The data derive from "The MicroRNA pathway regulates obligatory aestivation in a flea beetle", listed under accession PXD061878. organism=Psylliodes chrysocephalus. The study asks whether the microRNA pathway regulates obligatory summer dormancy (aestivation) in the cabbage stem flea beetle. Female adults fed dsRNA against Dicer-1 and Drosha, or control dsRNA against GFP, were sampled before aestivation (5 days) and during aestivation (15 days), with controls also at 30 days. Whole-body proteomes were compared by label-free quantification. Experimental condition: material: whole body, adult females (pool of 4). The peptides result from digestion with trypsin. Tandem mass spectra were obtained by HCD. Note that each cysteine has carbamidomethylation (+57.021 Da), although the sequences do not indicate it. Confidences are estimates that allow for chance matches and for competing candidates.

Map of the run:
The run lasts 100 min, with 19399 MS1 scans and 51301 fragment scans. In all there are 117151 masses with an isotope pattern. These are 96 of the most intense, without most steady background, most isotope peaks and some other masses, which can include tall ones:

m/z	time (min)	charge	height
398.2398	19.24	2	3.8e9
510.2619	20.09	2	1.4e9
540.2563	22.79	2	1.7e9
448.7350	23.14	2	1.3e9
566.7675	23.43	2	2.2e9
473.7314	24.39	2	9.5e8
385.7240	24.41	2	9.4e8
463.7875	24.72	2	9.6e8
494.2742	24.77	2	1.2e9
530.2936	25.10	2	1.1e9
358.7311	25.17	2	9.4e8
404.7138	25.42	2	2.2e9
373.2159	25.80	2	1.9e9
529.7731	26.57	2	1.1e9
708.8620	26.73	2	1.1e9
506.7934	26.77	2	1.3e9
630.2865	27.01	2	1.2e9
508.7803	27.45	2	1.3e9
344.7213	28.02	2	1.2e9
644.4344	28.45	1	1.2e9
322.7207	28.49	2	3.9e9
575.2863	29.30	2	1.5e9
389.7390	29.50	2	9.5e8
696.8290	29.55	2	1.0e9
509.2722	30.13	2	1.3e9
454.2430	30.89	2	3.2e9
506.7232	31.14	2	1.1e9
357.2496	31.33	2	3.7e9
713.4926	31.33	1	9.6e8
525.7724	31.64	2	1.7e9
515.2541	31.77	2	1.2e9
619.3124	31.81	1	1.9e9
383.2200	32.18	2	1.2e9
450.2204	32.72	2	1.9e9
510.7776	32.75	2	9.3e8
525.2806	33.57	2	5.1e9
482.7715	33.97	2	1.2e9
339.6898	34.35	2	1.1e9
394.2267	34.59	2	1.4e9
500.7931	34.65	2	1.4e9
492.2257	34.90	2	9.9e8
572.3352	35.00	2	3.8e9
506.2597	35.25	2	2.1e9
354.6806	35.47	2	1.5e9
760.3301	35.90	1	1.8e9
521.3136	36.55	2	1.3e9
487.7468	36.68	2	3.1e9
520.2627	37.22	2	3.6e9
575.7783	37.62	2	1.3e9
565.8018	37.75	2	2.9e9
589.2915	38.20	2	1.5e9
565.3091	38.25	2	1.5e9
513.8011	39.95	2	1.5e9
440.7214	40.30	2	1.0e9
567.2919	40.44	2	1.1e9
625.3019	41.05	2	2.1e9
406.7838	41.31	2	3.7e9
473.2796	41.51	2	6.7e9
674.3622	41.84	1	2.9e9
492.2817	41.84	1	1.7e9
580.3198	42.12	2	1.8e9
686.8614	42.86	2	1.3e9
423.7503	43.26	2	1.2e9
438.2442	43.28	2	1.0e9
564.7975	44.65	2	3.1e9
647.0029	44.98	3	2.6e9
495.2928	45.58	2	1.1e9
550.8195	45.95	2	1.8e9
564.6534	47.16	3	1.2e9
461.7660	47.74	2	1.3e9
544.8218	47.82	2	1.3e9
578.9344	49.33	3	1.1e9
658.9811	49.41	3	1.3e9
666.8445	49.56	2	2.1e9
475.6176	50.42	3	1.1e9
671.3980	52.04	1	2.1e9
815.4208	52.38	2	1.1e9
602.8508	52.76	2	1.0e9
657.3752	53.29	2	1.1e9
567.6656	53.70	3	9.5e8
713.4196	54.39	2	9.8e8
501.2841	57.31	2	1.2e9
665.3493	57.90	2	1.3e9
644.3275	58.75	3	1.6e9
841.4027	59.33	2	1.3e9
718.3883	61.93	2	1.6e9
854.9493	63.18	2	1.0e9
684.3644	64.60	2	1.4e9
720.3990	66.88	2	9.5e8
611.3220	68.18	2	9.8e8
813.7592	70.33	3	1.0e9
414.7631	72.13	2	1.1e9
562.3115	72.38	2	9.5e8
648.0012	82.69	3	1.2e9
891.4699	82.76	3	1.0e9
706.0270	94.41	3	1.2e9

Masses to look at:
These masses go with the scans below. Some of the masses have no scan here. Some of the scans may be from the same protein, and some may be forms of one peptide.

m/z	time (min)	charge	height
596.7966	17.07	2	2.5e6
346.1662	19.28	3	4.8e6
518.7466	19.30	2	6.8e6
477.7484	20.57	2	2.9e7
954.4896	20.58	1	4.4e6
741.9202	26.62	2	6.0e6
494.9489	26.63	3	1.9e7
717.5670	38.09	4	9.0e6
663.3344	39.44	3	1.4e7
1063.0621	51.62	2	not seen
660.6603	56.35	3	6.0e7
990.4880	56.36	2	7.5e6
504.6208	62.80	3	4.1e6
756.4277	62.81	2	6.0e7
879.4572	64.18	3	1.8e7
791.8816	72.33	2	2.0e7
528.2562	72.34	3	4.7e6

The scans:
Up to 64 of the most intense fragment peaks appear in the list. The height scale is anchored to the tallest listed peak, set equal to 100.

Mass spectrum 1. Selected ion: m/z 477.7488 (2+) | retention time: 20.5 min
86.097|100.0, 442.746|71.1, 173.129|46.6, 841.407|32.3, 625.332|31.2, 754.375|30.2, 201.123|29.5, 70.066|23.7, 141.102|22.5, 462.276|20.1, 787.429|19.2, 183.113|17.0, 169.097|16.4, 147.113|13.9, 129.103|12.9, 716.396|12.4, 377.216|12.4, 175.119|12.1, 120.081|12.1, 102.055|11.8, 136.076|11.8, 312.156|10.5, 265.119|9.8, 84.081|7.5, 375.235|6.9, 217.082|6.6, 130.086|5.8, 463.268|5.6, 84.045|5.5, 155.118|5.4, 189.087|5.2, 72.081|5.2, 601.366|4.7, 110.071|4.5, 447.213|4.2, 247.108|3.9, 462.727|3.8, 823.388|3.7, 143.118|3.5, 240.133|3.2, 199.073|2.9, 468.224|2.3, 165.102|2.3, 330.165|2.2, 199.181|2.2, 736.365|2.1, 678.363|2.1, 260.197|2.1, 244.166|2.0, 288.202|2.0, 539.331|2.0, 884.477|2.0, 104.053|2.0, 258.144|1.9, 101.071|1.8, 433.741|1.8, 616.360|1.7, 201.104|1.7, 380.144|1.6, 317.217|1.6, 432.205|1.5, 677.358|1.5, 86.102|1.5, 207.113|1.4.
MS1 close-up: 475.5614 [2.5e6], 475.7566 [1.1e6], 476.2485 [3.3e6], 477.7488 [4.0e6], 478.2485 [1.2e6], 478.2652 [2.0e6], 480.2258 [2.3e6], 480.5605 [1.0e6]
Peptide candidates:
#1 LSEYSSLR, probability 0.99
Source protein: non-specific serine/threonine protein kinase (PSYICH_LOCUS4557, A0A9P0CR31)
Peak annotations: y1 (175.119) | y2 (288.202) | y3 (375.235) | y5 (625.332) | y6 (754.375) | y7 (841.407) | b2 (201.123) | b3 (330.165) | y6-H2O (736.365) | y7-H2O (823.388) | b2-H2O (183.113) | b3-H2O (312.156) | a2 (173.129) | int SE-CO (189.087) | int SE-H2O (199.073) | int SE (217.082) | int SEY (380.144) | imm(E-H2O) (84.045) | imm(L/I) (86.097) | imm(E) (102.055) | imm(Y) (136.076)

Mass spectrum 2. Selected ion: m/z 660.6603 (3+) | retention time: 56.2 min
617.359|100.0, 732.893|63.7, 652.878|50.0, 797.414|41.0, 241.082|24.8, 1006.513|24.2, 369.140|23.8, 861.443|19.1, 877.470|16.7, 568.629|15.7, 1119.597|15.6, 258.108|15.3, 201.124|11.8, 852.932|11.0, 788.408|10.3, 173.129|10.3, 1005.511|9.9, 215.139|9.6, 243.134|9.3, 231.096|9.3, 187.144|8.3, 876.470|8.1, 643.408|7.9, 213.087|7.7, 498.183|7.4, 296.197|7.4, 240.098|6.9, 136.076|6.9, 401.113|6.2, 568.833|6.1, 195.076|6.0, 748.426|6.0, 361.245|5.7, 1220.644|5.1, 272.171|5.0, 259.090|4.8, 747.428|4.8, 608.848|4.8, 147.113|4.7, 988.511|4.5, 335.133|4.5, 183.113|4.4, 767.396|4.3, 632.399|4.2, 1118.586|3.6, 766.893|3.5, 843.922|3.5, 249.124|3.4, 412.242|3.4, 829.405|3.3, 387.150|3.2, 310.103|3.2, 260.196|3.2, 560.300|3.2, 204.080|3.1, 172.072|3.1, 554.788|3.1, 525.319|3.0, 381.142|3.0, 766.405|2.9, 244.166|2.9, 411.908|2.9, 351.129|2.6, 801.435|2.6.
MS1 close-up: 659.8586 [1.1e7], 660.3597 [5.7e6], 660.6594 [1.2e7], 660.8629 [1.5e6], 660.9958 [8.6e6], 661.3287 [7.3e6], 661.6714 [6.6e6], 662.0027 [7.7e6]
Peptide candidates:
#1 EEQECAPSFTFLLRPR, probability 0.99
Source protein: non-specific serine/threonine protein kinase (PSYICH_LOCUS4557, A0A9P0CR31)
Peak annotations: y2 (272.171) | y8++ (525.319) | y9++ (568.833) | y10++ (617.359) | y11++ (652.878) | y12++ (732.893) | y13++ (797.414) | y14++ (861.443) | b2 (259.090) | b3 (387.150) | y10-NH3++ (608.848) | y13-H2O++ (788.408) | y14-NH3++ (852.932) | b2-H2O (241.082) | b3-H2O (369.140) | b4-H2O (498.183) | a2 (231.096) | int EQ-H2O (240.098) | int FT (249.124) | int EQ (258.108)
Probable co-eluting peptide: VTIEEDGTITIK (2+), giving y1 (147.113) | b2 (201.124) | y2 (260.196) | y3 (361.245) | y6 (632.399) | y7 (747.428) | y8 (876.470) | y9 (1005.511)

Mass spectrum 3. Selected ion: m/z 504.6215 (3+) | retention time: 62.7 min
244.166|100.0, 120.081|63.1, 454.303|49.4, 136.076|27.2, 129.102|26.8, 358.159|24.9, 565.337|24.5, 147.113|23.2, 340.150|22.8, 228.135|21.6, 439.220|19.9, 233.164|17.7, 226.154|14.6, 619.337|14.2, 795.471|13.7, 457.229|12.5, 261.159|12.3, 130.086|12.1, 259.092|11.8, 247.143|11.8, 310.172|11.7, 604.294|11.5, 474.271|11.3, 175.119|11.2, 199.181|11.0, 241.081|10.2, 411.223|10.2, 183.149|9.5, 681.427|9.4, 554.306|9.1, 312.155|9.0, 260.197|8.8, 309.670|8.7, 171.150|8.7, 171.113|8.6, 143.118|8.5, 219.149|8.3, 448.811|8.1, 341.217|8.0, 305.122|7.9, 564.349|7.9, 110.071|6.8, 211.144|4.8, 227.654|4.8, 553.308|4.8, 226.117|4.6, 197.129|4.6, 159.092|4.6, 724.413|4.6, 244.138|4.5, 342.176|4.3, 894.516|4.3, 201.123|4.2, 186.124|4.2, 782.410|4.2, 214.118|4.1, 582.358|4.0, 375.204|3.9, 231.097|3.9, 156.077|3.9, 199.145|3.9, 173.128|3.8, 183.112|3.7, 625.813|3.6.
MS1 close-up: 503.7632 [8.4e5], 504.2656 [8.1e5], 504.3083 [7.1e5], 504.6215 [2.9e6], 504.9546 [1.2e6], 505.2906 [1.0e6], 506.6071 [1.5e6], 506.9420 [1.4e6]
Peptide candidates:
#1 EEVVFLNVQPLPK, probability 0.99
Source protein: non-specific serine/threonine protein kinase (PSYICH_LOCUS4557, A0A9P0CR31)
Peak annotations: y1 (147.113) | y2 (244.166) | y4 (454.303) | y4++ (227.654) | y5 (582.358) | y6 (681.427) | y6++ (341.217) | y7 (795.471) | b2 (259.092) | b3 (358.159) | b4 (457.229) | b5 (604.294) | y1-H2O (129.102) | y1-NH3 (130.086) | y2-H2O (226.154) | y5-NH3 (565.337) | b2-H2O (241.081) | b3-H2O (340.150) | b4-H2O (439.220) | a2 (231.097) | int VV-CO (171.150) | int PL-CO (183.149) | int NV-CO (186.124) | int VV (199.145) | int PL (211.144) | int NV (214.118) | int VF-CO (219.149) | int QP (226.117) | int LN (228.135) | int FL-CO (233.164) | int VF (247.143) | int FL (261.159) | int NVQ (342.176) | int FLN (375.204) | int VFLN (474.271) | imm(F) (120.081)

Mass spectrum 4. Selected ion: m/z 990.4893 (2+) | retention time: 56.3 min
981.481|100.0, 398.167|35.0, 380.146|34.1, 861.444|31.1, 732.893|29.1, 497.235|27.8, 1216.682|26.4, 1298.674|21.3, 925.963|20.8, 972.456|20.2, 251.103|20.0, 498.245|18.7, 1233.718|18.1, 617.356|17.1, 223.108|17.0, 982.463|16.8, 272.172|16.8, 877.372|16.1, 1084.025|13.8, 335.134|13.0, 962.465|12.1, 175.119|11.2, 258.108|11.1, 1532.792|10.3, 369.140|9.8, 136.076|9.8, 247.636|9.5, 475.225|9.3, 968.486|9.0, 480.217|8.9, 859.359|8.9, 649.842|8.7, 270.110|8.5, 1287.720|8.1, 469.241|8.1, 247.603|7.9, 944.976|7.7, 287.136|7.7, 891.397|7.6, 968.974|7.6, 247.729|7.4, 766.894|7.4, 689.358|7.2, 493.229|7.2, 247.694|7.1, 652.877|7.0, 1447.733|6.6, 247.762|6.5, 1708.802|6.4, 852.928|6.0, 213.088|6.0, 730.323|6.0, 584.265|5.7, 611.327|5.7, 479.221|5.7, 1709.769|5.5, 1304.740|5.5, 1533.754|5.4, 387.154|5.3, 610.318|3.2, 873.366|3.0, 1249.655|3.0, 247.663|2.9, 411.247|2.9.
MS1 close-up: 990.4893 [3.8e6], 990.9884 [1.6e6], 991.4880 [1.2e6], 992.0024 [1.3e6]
Same neutral mass as scan 2, in a different charge state and at about the same time. Shared peaks include that scan's b3, y2, y10++, y11++, y12++ and y14++.
Peptide candidates:
#1 EEQECAPSFTFLLRPR, probability 0.99
Source protein: non-specific serine/threonine protein kinase (PSYICH_LOCUS4557, A0A9P0CR31)
Peak annotations: y1 (175.119) | y2 (272.172) | y10 (1233.718) | y10++ (617.356) | y11 (1304.740) | y11++ (652.877) | y12++ (732.893) | y14++ (861.444) | y15++ (925.963) | b3 (387.154) | b14 (1708.802) | y3-NH3 (411.247) | y10-NH3 (1216.682) | y11-NH3 (1287.720) | y14-NH3++ (852.928) | b3-H2O (369.140) | parent-H2O++ (981.481)

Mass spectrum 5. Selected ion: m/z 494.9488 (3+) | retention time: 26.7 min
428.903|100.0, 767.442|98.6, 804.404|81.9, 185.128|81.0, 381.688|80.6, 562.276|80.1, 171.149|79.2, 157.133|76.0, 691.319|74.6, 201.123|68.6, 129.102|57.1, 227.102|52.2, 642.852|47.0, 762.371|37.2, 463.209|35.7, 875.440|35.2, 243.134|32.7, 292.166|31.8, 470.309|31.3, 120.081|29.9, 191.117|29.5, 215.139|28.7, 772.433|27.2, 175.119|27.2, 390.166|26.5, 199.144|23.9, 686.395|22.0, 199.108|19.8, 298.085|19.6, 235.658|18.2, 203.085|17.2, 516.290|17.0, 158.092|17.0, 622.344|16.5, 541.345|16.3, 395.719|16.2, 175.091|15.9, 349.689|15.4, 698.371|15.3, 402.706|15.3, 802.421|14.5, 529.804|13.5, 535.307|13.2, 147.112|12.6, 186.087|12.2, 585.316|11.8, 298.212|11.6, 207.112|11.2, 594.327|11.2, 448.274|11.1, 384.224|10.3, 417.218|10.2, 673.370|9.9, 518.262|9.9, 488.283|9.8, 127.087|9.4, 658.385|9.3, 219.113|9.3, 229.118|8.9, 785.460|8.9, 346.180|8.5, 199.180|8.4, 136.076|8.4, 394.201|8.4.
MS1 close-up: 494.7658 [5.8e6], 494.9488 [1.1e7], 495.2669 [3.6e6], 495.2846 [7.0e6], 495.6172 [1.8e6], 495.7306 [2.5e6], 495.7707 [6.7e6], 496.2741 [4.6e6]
Peptide candidates:
#1 VVPEYKPEAPVVR, probability 0.99
Source protein: non-specific serine/threonine protein kinase (PSYICH_LOCUS4557, A0A9P0CR31)
Peak annotations: y1 (175.119) | y4 (470.309) | y4++ (235.658) | y5 (541.345) | y7 (767.442) | y7++ (384.224) | y8++ (448.274) | y9++ (529.804) | y10++ (594.327) | y11++ (642.852) | y11+++ (428.903) | b2 (199.144) | y1-NH3 (158.092) | y10-H2O++ (585.316) | a2 (171.149) | int PEY (390.166) | int PEYK (518.262) | imm(Y) (136.076)
Probable co-eluting peptide: AMVGIVAGGGR (2+), giving b2 (203.085) | y5 (417.218) | y6 (516.290) | y8 (686.395) | y9 (785.460)

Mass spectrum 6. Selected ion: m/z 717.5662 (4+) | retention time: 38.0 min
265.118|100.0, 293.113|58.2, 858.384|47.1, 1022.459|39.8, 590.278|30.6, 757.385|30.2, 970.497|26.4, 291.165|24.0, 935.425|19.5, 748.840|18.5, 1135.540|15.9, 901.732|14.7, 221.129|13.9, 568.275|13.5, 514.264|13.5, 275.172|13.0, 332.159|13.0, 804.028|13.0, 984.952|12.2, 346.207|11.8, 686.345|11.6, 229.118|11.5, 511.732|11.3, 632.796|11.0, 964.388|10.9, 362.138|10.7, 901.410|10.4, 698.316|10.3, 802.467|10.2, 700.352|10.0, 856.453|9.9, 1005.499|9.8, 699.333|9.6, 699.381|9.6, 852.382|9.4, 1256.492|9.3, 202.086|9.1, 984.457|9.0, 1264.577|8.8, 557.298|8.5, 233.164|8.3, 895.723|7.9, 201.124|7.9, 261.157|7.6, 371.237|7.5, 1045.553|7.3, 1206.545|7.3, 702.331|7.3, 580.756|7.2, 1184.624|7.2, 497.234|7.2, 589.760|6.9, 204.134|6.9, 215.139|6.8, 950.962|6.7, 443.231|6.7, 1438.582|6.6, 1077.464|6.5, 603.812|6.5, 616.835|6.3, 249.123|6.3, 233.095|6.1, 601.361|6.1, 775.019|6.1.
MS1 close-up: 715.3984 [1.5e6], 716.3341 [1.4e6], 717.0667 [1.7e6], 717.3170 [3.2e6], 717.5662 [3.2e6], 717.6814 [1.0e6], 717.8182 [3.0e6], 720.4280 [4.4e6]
Peptide candidates:
#1 YEYSMSHSDGVITMEISGCKPSDSGK isolated at M+2, probability 0.99
Source protein: non-specific serine/threonine protein kinase (PSYICH_LOCUS4557, A0A9P0CR31)
Peak annotations: y2 (204.134) | y3 (291.165) | y6 (590.278) | y9 (935.425) | y10 (1022.459) | y10++ (511.732) | y11 (1135.540) | y11++ (568.275) | y12 (1264.577) | y12++ (632.796) | y13++ (698.316) | y14++ (748.840) | y19++ (984.457) | y20+++ (702.331) | y22+++ (775.019) | y23+++ (804.028) | y24+++ (858.384) | b2 (293.113) | b11 (1256.492) | a2 (265.118) | int IS (201.124) | int IT (215.139) | int TM (233.095) | int TME (362.138) | y19++ iso1 (984.952)

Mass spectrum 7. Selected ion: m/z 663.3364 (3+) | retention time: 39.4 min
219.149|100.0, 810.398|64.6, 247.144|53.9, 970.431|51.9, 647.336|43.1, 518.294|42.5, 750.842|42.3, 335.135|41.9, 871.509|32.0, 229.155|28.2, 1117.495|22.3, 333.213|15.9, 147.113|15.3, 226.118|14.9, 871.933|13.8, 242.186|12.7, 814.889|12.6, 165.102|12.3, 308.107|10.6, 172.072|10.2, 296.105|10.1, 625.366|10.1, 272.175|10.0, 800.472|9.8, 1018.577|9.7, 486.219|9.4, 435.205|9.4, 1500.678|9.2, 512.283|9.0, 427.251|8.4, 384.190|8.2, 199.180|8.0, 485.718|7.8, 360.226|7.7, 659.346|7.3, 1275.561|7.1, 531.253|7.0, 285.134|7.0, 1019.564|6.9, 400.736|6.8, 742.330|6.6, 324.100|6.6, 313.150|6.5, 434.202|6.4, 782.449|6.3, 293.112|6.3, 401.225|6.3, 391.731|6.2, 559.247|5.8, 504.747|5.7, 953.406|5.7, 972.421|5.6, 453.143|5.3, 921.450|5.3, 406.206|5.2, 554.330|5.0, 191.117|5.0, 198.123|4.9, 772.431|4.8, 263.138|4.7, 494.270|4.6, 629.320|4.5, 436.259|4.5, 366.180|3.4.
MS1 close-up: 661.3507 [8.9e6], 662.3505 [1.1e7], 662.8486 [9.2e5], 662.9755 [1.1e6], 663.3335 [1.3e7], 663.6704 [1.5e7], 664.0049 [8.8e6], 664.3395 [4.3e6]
Peptide candidates:
#1 FVIKPQSAFCYEGQSVK, probability 0.99
Source protein: non-specific serine/threonine protein kinase (PSYICH_LOCUS4557, A0A9P0CR31)
Peak annotations: y1 (147.113) | y3 (333.213) | y5 (518.294) | y6 (647.336) | y7 (810.398) | y8 (970.431) | y8++ (485.718) | y9 (1117.495) | y9++ (559.247) | y11 (1275.561) | y13 (1500.678) | y13++ (750.842) | y14++ (814.889) | b2 (247.144) | b3 (360.226) | b7 (800.472) | b7++ (400.736) | b8 (871.509) | b8++ (436.259) | b9 (1018.577) | b16++ (921.450) | y2-NH3 (229.155) | y6-H2O (629.320) | y8-NH3 (953.406) | y13-NH3++ (742.330) | b7-H2O (782.449) | b7-H2O++ (391.731) | b8-H2O++ (427.251) | a2 (219.149) | int PQ-CO (198.123) | int PQ (226.118) | int IK (242.186) | int YE (293.112) | int CY-CO (296.105) | int FC (308.107) | int PQS (313.150) | int CY (324.100) | int PQSA (384.190) | int QSAF (434.202) | int CYE (453.143) | int PQSAF (531.253) | y8++ iso1 (486.219)

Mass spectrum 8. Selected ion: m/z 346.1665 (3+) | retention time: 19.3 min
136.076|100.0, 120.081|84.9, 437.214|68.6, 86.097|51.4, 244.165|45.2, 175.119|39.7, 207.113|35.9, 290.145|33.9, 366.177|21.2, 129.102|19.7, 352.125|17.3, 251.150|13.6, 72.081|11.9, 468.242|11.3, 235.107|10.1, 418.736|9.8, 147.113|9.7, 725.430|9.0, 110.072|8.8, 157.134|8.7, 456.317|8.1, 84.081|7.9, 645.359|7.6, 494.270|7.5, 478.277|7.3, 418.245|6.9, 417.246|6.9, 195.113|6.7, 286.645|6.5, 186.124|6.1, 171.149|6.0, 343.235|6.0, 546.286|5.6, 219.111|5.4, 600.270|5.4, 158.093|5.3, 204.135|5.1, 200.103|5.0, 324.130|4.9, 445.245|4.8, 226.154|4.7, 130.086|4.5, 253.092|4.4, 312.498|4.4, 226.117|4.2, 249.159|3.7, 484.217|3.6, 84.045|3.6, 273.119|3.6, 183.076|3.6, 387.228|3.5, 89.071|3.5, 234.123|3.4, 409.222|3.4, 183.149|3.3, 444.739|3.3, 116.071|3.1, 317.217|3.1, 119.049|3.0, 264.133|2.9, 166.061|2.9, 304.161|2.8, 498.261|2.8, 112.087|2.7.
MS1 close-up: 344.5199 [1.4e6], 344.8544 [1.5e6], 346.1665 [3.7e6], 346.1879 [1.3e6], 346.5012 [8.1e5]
Peptide candidates:
#1 IHDAYFDR, probability 0.99
Source protein: non-specific serine/threonine protein kinase (PSYICH_LOCUS4557, A0A9P0CR31)
Peak annotations: y1 (175.119) | y2 (290.145) | b2 (251.150) | b3 (366.177) | b4 (437.214) | b4++ (219.111) | y1-NH3 (158.093) | y2-NH3 (273.119) | a4 (409.222) | int AY-CO (207.113) | int AY (235.107) | int HD (253.092) | int HDA (324.130) | imm(L/I) (86.097) | imm(H) (110.072) | imm(R-NH3) (112.087) | imm(F) (120.081) | imm(Y) (136.076)

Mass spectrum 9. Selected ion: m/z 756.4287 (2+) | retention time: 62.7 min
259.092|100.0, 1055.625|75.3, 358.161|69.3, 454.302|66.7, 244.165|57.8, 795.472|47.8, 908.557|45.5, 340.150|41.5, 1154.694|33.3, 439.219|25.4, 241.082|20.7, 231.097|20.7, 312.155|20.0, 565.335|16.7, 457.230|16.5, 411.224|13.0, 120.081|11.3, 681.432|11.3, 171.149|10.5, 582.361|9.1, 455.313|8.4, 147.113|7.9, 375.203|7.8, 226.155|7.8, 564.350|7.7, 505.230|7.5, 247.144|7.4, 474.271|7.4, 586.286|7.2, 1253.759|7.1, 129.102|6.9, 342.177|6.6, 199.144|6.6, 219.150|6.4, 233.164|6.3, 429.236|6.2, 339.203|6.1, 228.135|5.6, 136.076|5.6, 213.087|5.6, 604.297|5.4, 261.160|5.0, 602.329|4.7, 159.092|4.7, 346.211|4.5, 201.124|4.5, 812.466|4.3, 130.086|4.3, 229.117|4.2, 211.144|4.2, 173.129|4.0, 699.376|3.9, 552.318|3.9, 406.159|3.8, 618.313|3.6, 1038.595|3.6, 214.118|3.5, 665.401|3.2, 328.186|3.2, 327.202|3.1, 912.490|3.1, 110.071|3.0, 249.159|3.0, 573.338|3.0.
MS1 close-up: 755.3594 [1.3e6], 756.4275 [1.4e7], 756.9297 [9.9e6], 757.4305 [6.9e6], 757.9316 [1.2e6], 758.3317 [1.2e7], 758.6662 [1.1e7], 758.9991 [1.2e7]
Same neutral mass as scan 3, in a different charge state and at about the same time. Shared peaks include scan 3's b4, b5, y1, y2, y4, y5, y6 and y7.
Peptide candidates:
#1 EEVVFLNVQPLPK, probability 0.99
Source protein: non-specific serine/threonine protein kinase (PSYICH_LOCUS4557, A0A9P0CR31)
Peak annotations: y1 (147.113) | y2 (244.165) | y4 (454.302) | y5 (582.361) | y6 (681.432) | y7 (795.472) | y8 (908.557) | y9 (1055.625) | y10 (1154.694) | y11 (1253.759) | b2 (259.092) | b3 (358.161) | b4 (457.230) | b5 (604.297) | y1-H2O (129.102) | y1-NH3 (130.086) | y2-H2O (226.155) | y5-NH3 (565.335) | y9-NH3 (1038.595) | b2-H2O (241.082) | b3-H2O (340.150) | b4-H2O (439.219) | b5-H2O (586.286) | b6-H2O (699.376) | b8-H2O (912.490) | a2 (231.097) | a4 (429.236) | int VV-CO (171.149) | int VV (199.144) | int EV-CO (201.124) | int PL (211.144) | int NV (214.118) | int VF-CO (219.150) | int LN (228.135) | int EV (229.117) | int FL-CO (233.164) | int VF (247.144) | int FL (261.160) | int LNV (327.202) | int EVV (328.186) | int QPL (339.203) | int NVQ (342.177) | int VVF (346.211) | int FLN (375.203) | int VFLN (474.271) | imm(F) (120.081)

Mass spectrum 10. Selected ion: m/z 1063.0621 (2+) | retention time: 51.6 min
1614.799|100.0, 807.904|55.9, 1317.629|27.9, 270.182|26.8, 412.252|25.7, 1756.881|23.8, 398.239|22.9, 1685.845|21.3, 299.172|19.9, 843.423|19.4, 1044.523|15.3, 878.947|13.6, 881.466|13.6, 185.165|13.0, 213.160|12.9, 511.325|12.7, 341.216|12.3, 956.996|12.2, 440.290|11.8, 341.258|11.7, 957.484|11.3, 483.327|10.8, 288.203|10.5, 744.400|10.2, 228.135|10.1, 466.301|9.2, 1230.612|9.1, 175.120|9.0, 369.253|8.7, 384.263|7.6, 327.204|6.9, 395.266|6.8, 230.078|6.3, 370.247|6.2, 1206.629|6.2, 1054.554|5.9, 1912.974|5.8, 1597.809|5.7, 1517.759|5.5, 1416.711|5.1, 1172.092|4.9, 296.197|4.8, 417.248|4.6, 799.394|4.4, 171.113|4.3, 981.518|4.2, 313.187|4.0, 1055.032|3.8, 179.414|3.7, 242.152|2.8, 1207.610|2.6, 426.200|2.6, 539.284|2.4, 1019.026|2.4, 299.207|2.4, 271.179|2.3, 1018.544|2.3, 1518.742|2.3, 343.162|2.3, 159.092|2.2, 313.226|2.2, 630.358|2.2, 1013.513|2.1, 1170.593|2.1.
Peptide candidates:
#1 VIGVAAPTVSWYHNNVELR, probability 0.99
Source protein: non-specific serine/threonine protein kinase (PSYICH_LOCUS4557, A0A9P0CR31)
Peak annotations: y1 (175.120) | y2 (288.203) | y3 (417.248) | y5 (630.358) | y6 (744.400) | y7 (881.466) | y8 (1044.523) | y9 (1230.612) | y10 (1317.629) | y11 (1416.711) | y12 (1517.759) | y13 (1614.799) | y13++ (807.904) | y14 (1685.845) | y14++ (843.423) | y15 (1756.881) | y15++ (878.947) | y17 (1912.974) | y17++ (956.996) | y18++ (1013.513) | b2 (213.160) | b3 (270.182) | b4 (369.253) | b5 (440.290) | b6 (511.325) | y2-NH3 (271.179) | y13-NH3++ (799.394) | a2 (185.165) | a4 (341.258) | a6 (483.327) | parent-NH3++ (1054.554) | int IG (171.113) | int GVA (228.135) | int VAA (242.152) | int GVAA (299.172) | int NVE (343.162) | imm(W) (159.092)

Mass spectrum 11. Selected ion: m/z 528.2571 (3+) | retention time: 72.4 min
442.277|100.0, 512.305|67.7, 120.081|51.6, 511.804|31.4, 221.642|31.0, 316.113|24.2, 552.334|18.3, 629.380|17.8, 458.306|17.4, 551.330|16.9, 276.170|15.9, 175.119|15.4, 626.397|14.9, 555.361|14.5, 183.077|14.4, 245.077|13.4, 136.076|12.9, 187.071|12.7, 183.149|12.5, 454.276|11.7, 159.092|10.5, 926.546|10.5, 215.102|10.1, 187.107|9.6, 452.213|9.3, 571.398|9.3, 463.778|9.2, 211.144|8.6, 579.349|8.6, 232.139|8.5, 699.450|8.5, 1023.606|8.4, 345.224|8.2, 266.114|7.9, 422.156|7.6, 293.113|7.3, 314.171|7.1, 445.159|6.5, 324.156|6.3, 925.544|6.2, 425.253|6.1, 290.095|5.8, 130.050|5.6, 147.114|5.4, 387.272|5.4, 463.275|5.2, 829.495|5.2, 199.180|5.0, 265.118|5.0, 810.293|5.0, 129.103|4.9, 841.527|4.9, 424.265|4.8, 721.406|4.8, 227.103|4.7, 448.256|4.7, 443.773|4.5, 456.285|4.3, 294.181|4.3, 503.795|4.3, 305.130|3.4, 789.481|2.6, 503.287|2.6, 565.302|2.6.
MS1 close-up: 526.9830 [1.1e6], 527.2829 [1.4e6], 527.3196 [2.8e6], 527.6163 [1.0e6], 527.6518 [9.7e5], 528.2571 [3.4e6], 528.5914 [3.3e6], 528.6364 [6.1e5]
Peptide candidates:
#1 YEEWDSFALPIGR, probability 0.99
Source protein: non-specific serine/threonine protein kinase (PSYICH_LOCUS4557, A0A9P0CR31)
Peak annotations: y1 (175.119) | y2 (232.139) | y3 (345.224) | y4 (442.277) | y4++ (221.642) | y5 (555.361) | y6 (626.397) | b2 (293.113) | b3 (422.156) | b6 (810.293) | y4-H2O (424.265) | y4-NH3 (425.253) | a2 (265.118) | imm(F) (120.081) | imm(Y) (136.076) | imm(W) (159.092)

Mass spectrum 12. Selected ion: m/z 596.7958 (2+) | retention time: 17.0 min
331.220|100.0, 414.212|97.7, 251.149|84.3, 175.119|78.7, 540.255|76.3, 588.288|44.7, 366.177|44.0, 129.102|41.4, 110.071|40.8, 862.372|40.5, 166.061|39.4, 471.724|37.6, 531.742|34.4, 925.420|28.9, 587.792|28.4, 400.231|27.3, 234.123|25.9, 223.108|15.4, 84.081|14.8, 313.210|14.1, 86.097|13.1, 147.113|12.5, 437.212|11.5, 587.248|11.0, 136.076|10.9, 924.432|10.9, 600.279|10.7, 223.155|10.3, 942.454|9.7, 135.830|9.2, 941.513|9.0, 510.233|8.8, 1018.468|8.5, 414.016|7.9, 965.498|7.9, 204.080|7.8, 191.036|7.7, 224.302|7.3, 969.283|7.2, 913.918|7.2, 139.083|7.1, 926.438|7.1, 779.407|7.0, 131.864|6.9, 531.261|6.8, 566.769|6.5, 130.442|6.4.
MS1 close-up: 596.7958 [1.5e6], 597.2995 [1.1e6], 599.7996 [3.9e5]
Against scan 8, the neutral mass is about 156.10 Da heavier. Recurring here: scan 8's b2, b3, b4 and y1.
Peptide candidates:
#1 IHDAYFDRR, probability 0.99
Source protein: non-specific serine/threonine protein kinase (PSYICH_LOCUS4557, A0A9P0CR31)
Peak annotations: y1 (175.119) | y2 (331.220) | y6++ (414.212) | y7++ (471.724) | y8++ (540.255) | b2 (251.149) | b3 (366.177) | b4 (437.212) | b5 (600.279) | b7 (862.372) | b8 (1018.468) | y2-H2O (313.210) | y7-H2O (924.432) | y7-NH3 (925.420) | y8-NH3++ (531.742) | a2 (223.155) | parent-H2O++ (587.792) | parent-NH3++ (588.288) | imm(L/I) (86.097) | imm(H) (110.071) | imm(Y) (136.076)

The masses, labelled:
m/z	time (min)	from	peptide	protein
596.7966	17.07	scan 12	IHDAYFDRR	non-specific serine/threonine protein kinase (A0A9P0CR31)
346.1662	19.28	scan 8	IHDAYFDR	non-specific serine/threonine protein kinase (A0A9P0CR31)
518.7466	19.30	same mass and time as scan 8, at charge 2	IHDAYFDR	non-specific serine/threonine protein kinase (A0A9P0CR31)
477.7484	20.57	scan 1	LSEYSSLR	non-specific serine/threonine protein kinase (A0A9P0CR31)
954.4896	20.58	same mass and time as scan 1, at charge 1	LSEYSSLR	non-specific serine/threonine protein kinase (A0A9P0CR31)
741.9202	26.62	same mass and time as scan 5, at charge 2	VVPEYKPEAPVVR	non-specific serine/threonine protein kinase (A0A9P0CR31)
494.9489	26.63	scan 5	VVPEYKPEAPVVR	non-specific serine/threonine protein kinase (A0A9P0CR31)
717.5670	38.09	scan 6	YEYSMSHSDGVITMEISGCKPSDSGK isolated at M+2	non-specific serine/threonine protein kinase (A0A9P0CR31)
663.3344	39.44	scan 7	FVIKPQSAFCYEGQSVK	non-specific serine/threonine protein kinase (A0A9P0CR31)
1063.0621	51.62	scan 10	VIGVAAPTVSWYHNNVELR	non-specific serine/threonine protein kinase (A0A9P0CR31)
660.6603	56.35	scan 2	EEQECAPSFTFLLRPR	non-specific serine/threonine protein kinase (A0A9P0CR31)
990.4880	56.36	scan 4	EEQECAPSFTFLLRPR	non-specific serine/threonine protein kinase (A0A9P0CR31)
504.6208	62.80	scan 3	EEVVFLNVQPLPK	non-specific serine/threonine protein kinase (A0A9P0CR31)
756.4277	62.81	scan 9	EEVVFLNVQPLPK	non-specific serine/threonine protein kinase (A0A9P0CR31)
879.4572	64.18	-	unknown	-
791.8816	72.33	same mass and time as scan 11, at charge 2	YEEWDSFALPIGR	non-specific serine/threonine protein kinase (A0A9P0CR31)
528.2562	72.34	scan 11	YEEWDSFALPIGR	non-specific serine/threonine protein kinase (A0A9P0CR31)

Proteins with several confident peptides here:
- Scans 1, 2, 3, 4, 5, 6, 7, 8, 9, 10, 11 and 12: 10 peptides of non-specific serine/threonine protein kinase (PSYICH_LOCUS4557, A0A9P0CR31). These scans cover residues 8226-8246, 8255-8263, 8269-8285, 8290-8308, 8349-8374, 8386-8401 and 8435-8460 of its 8904 residues.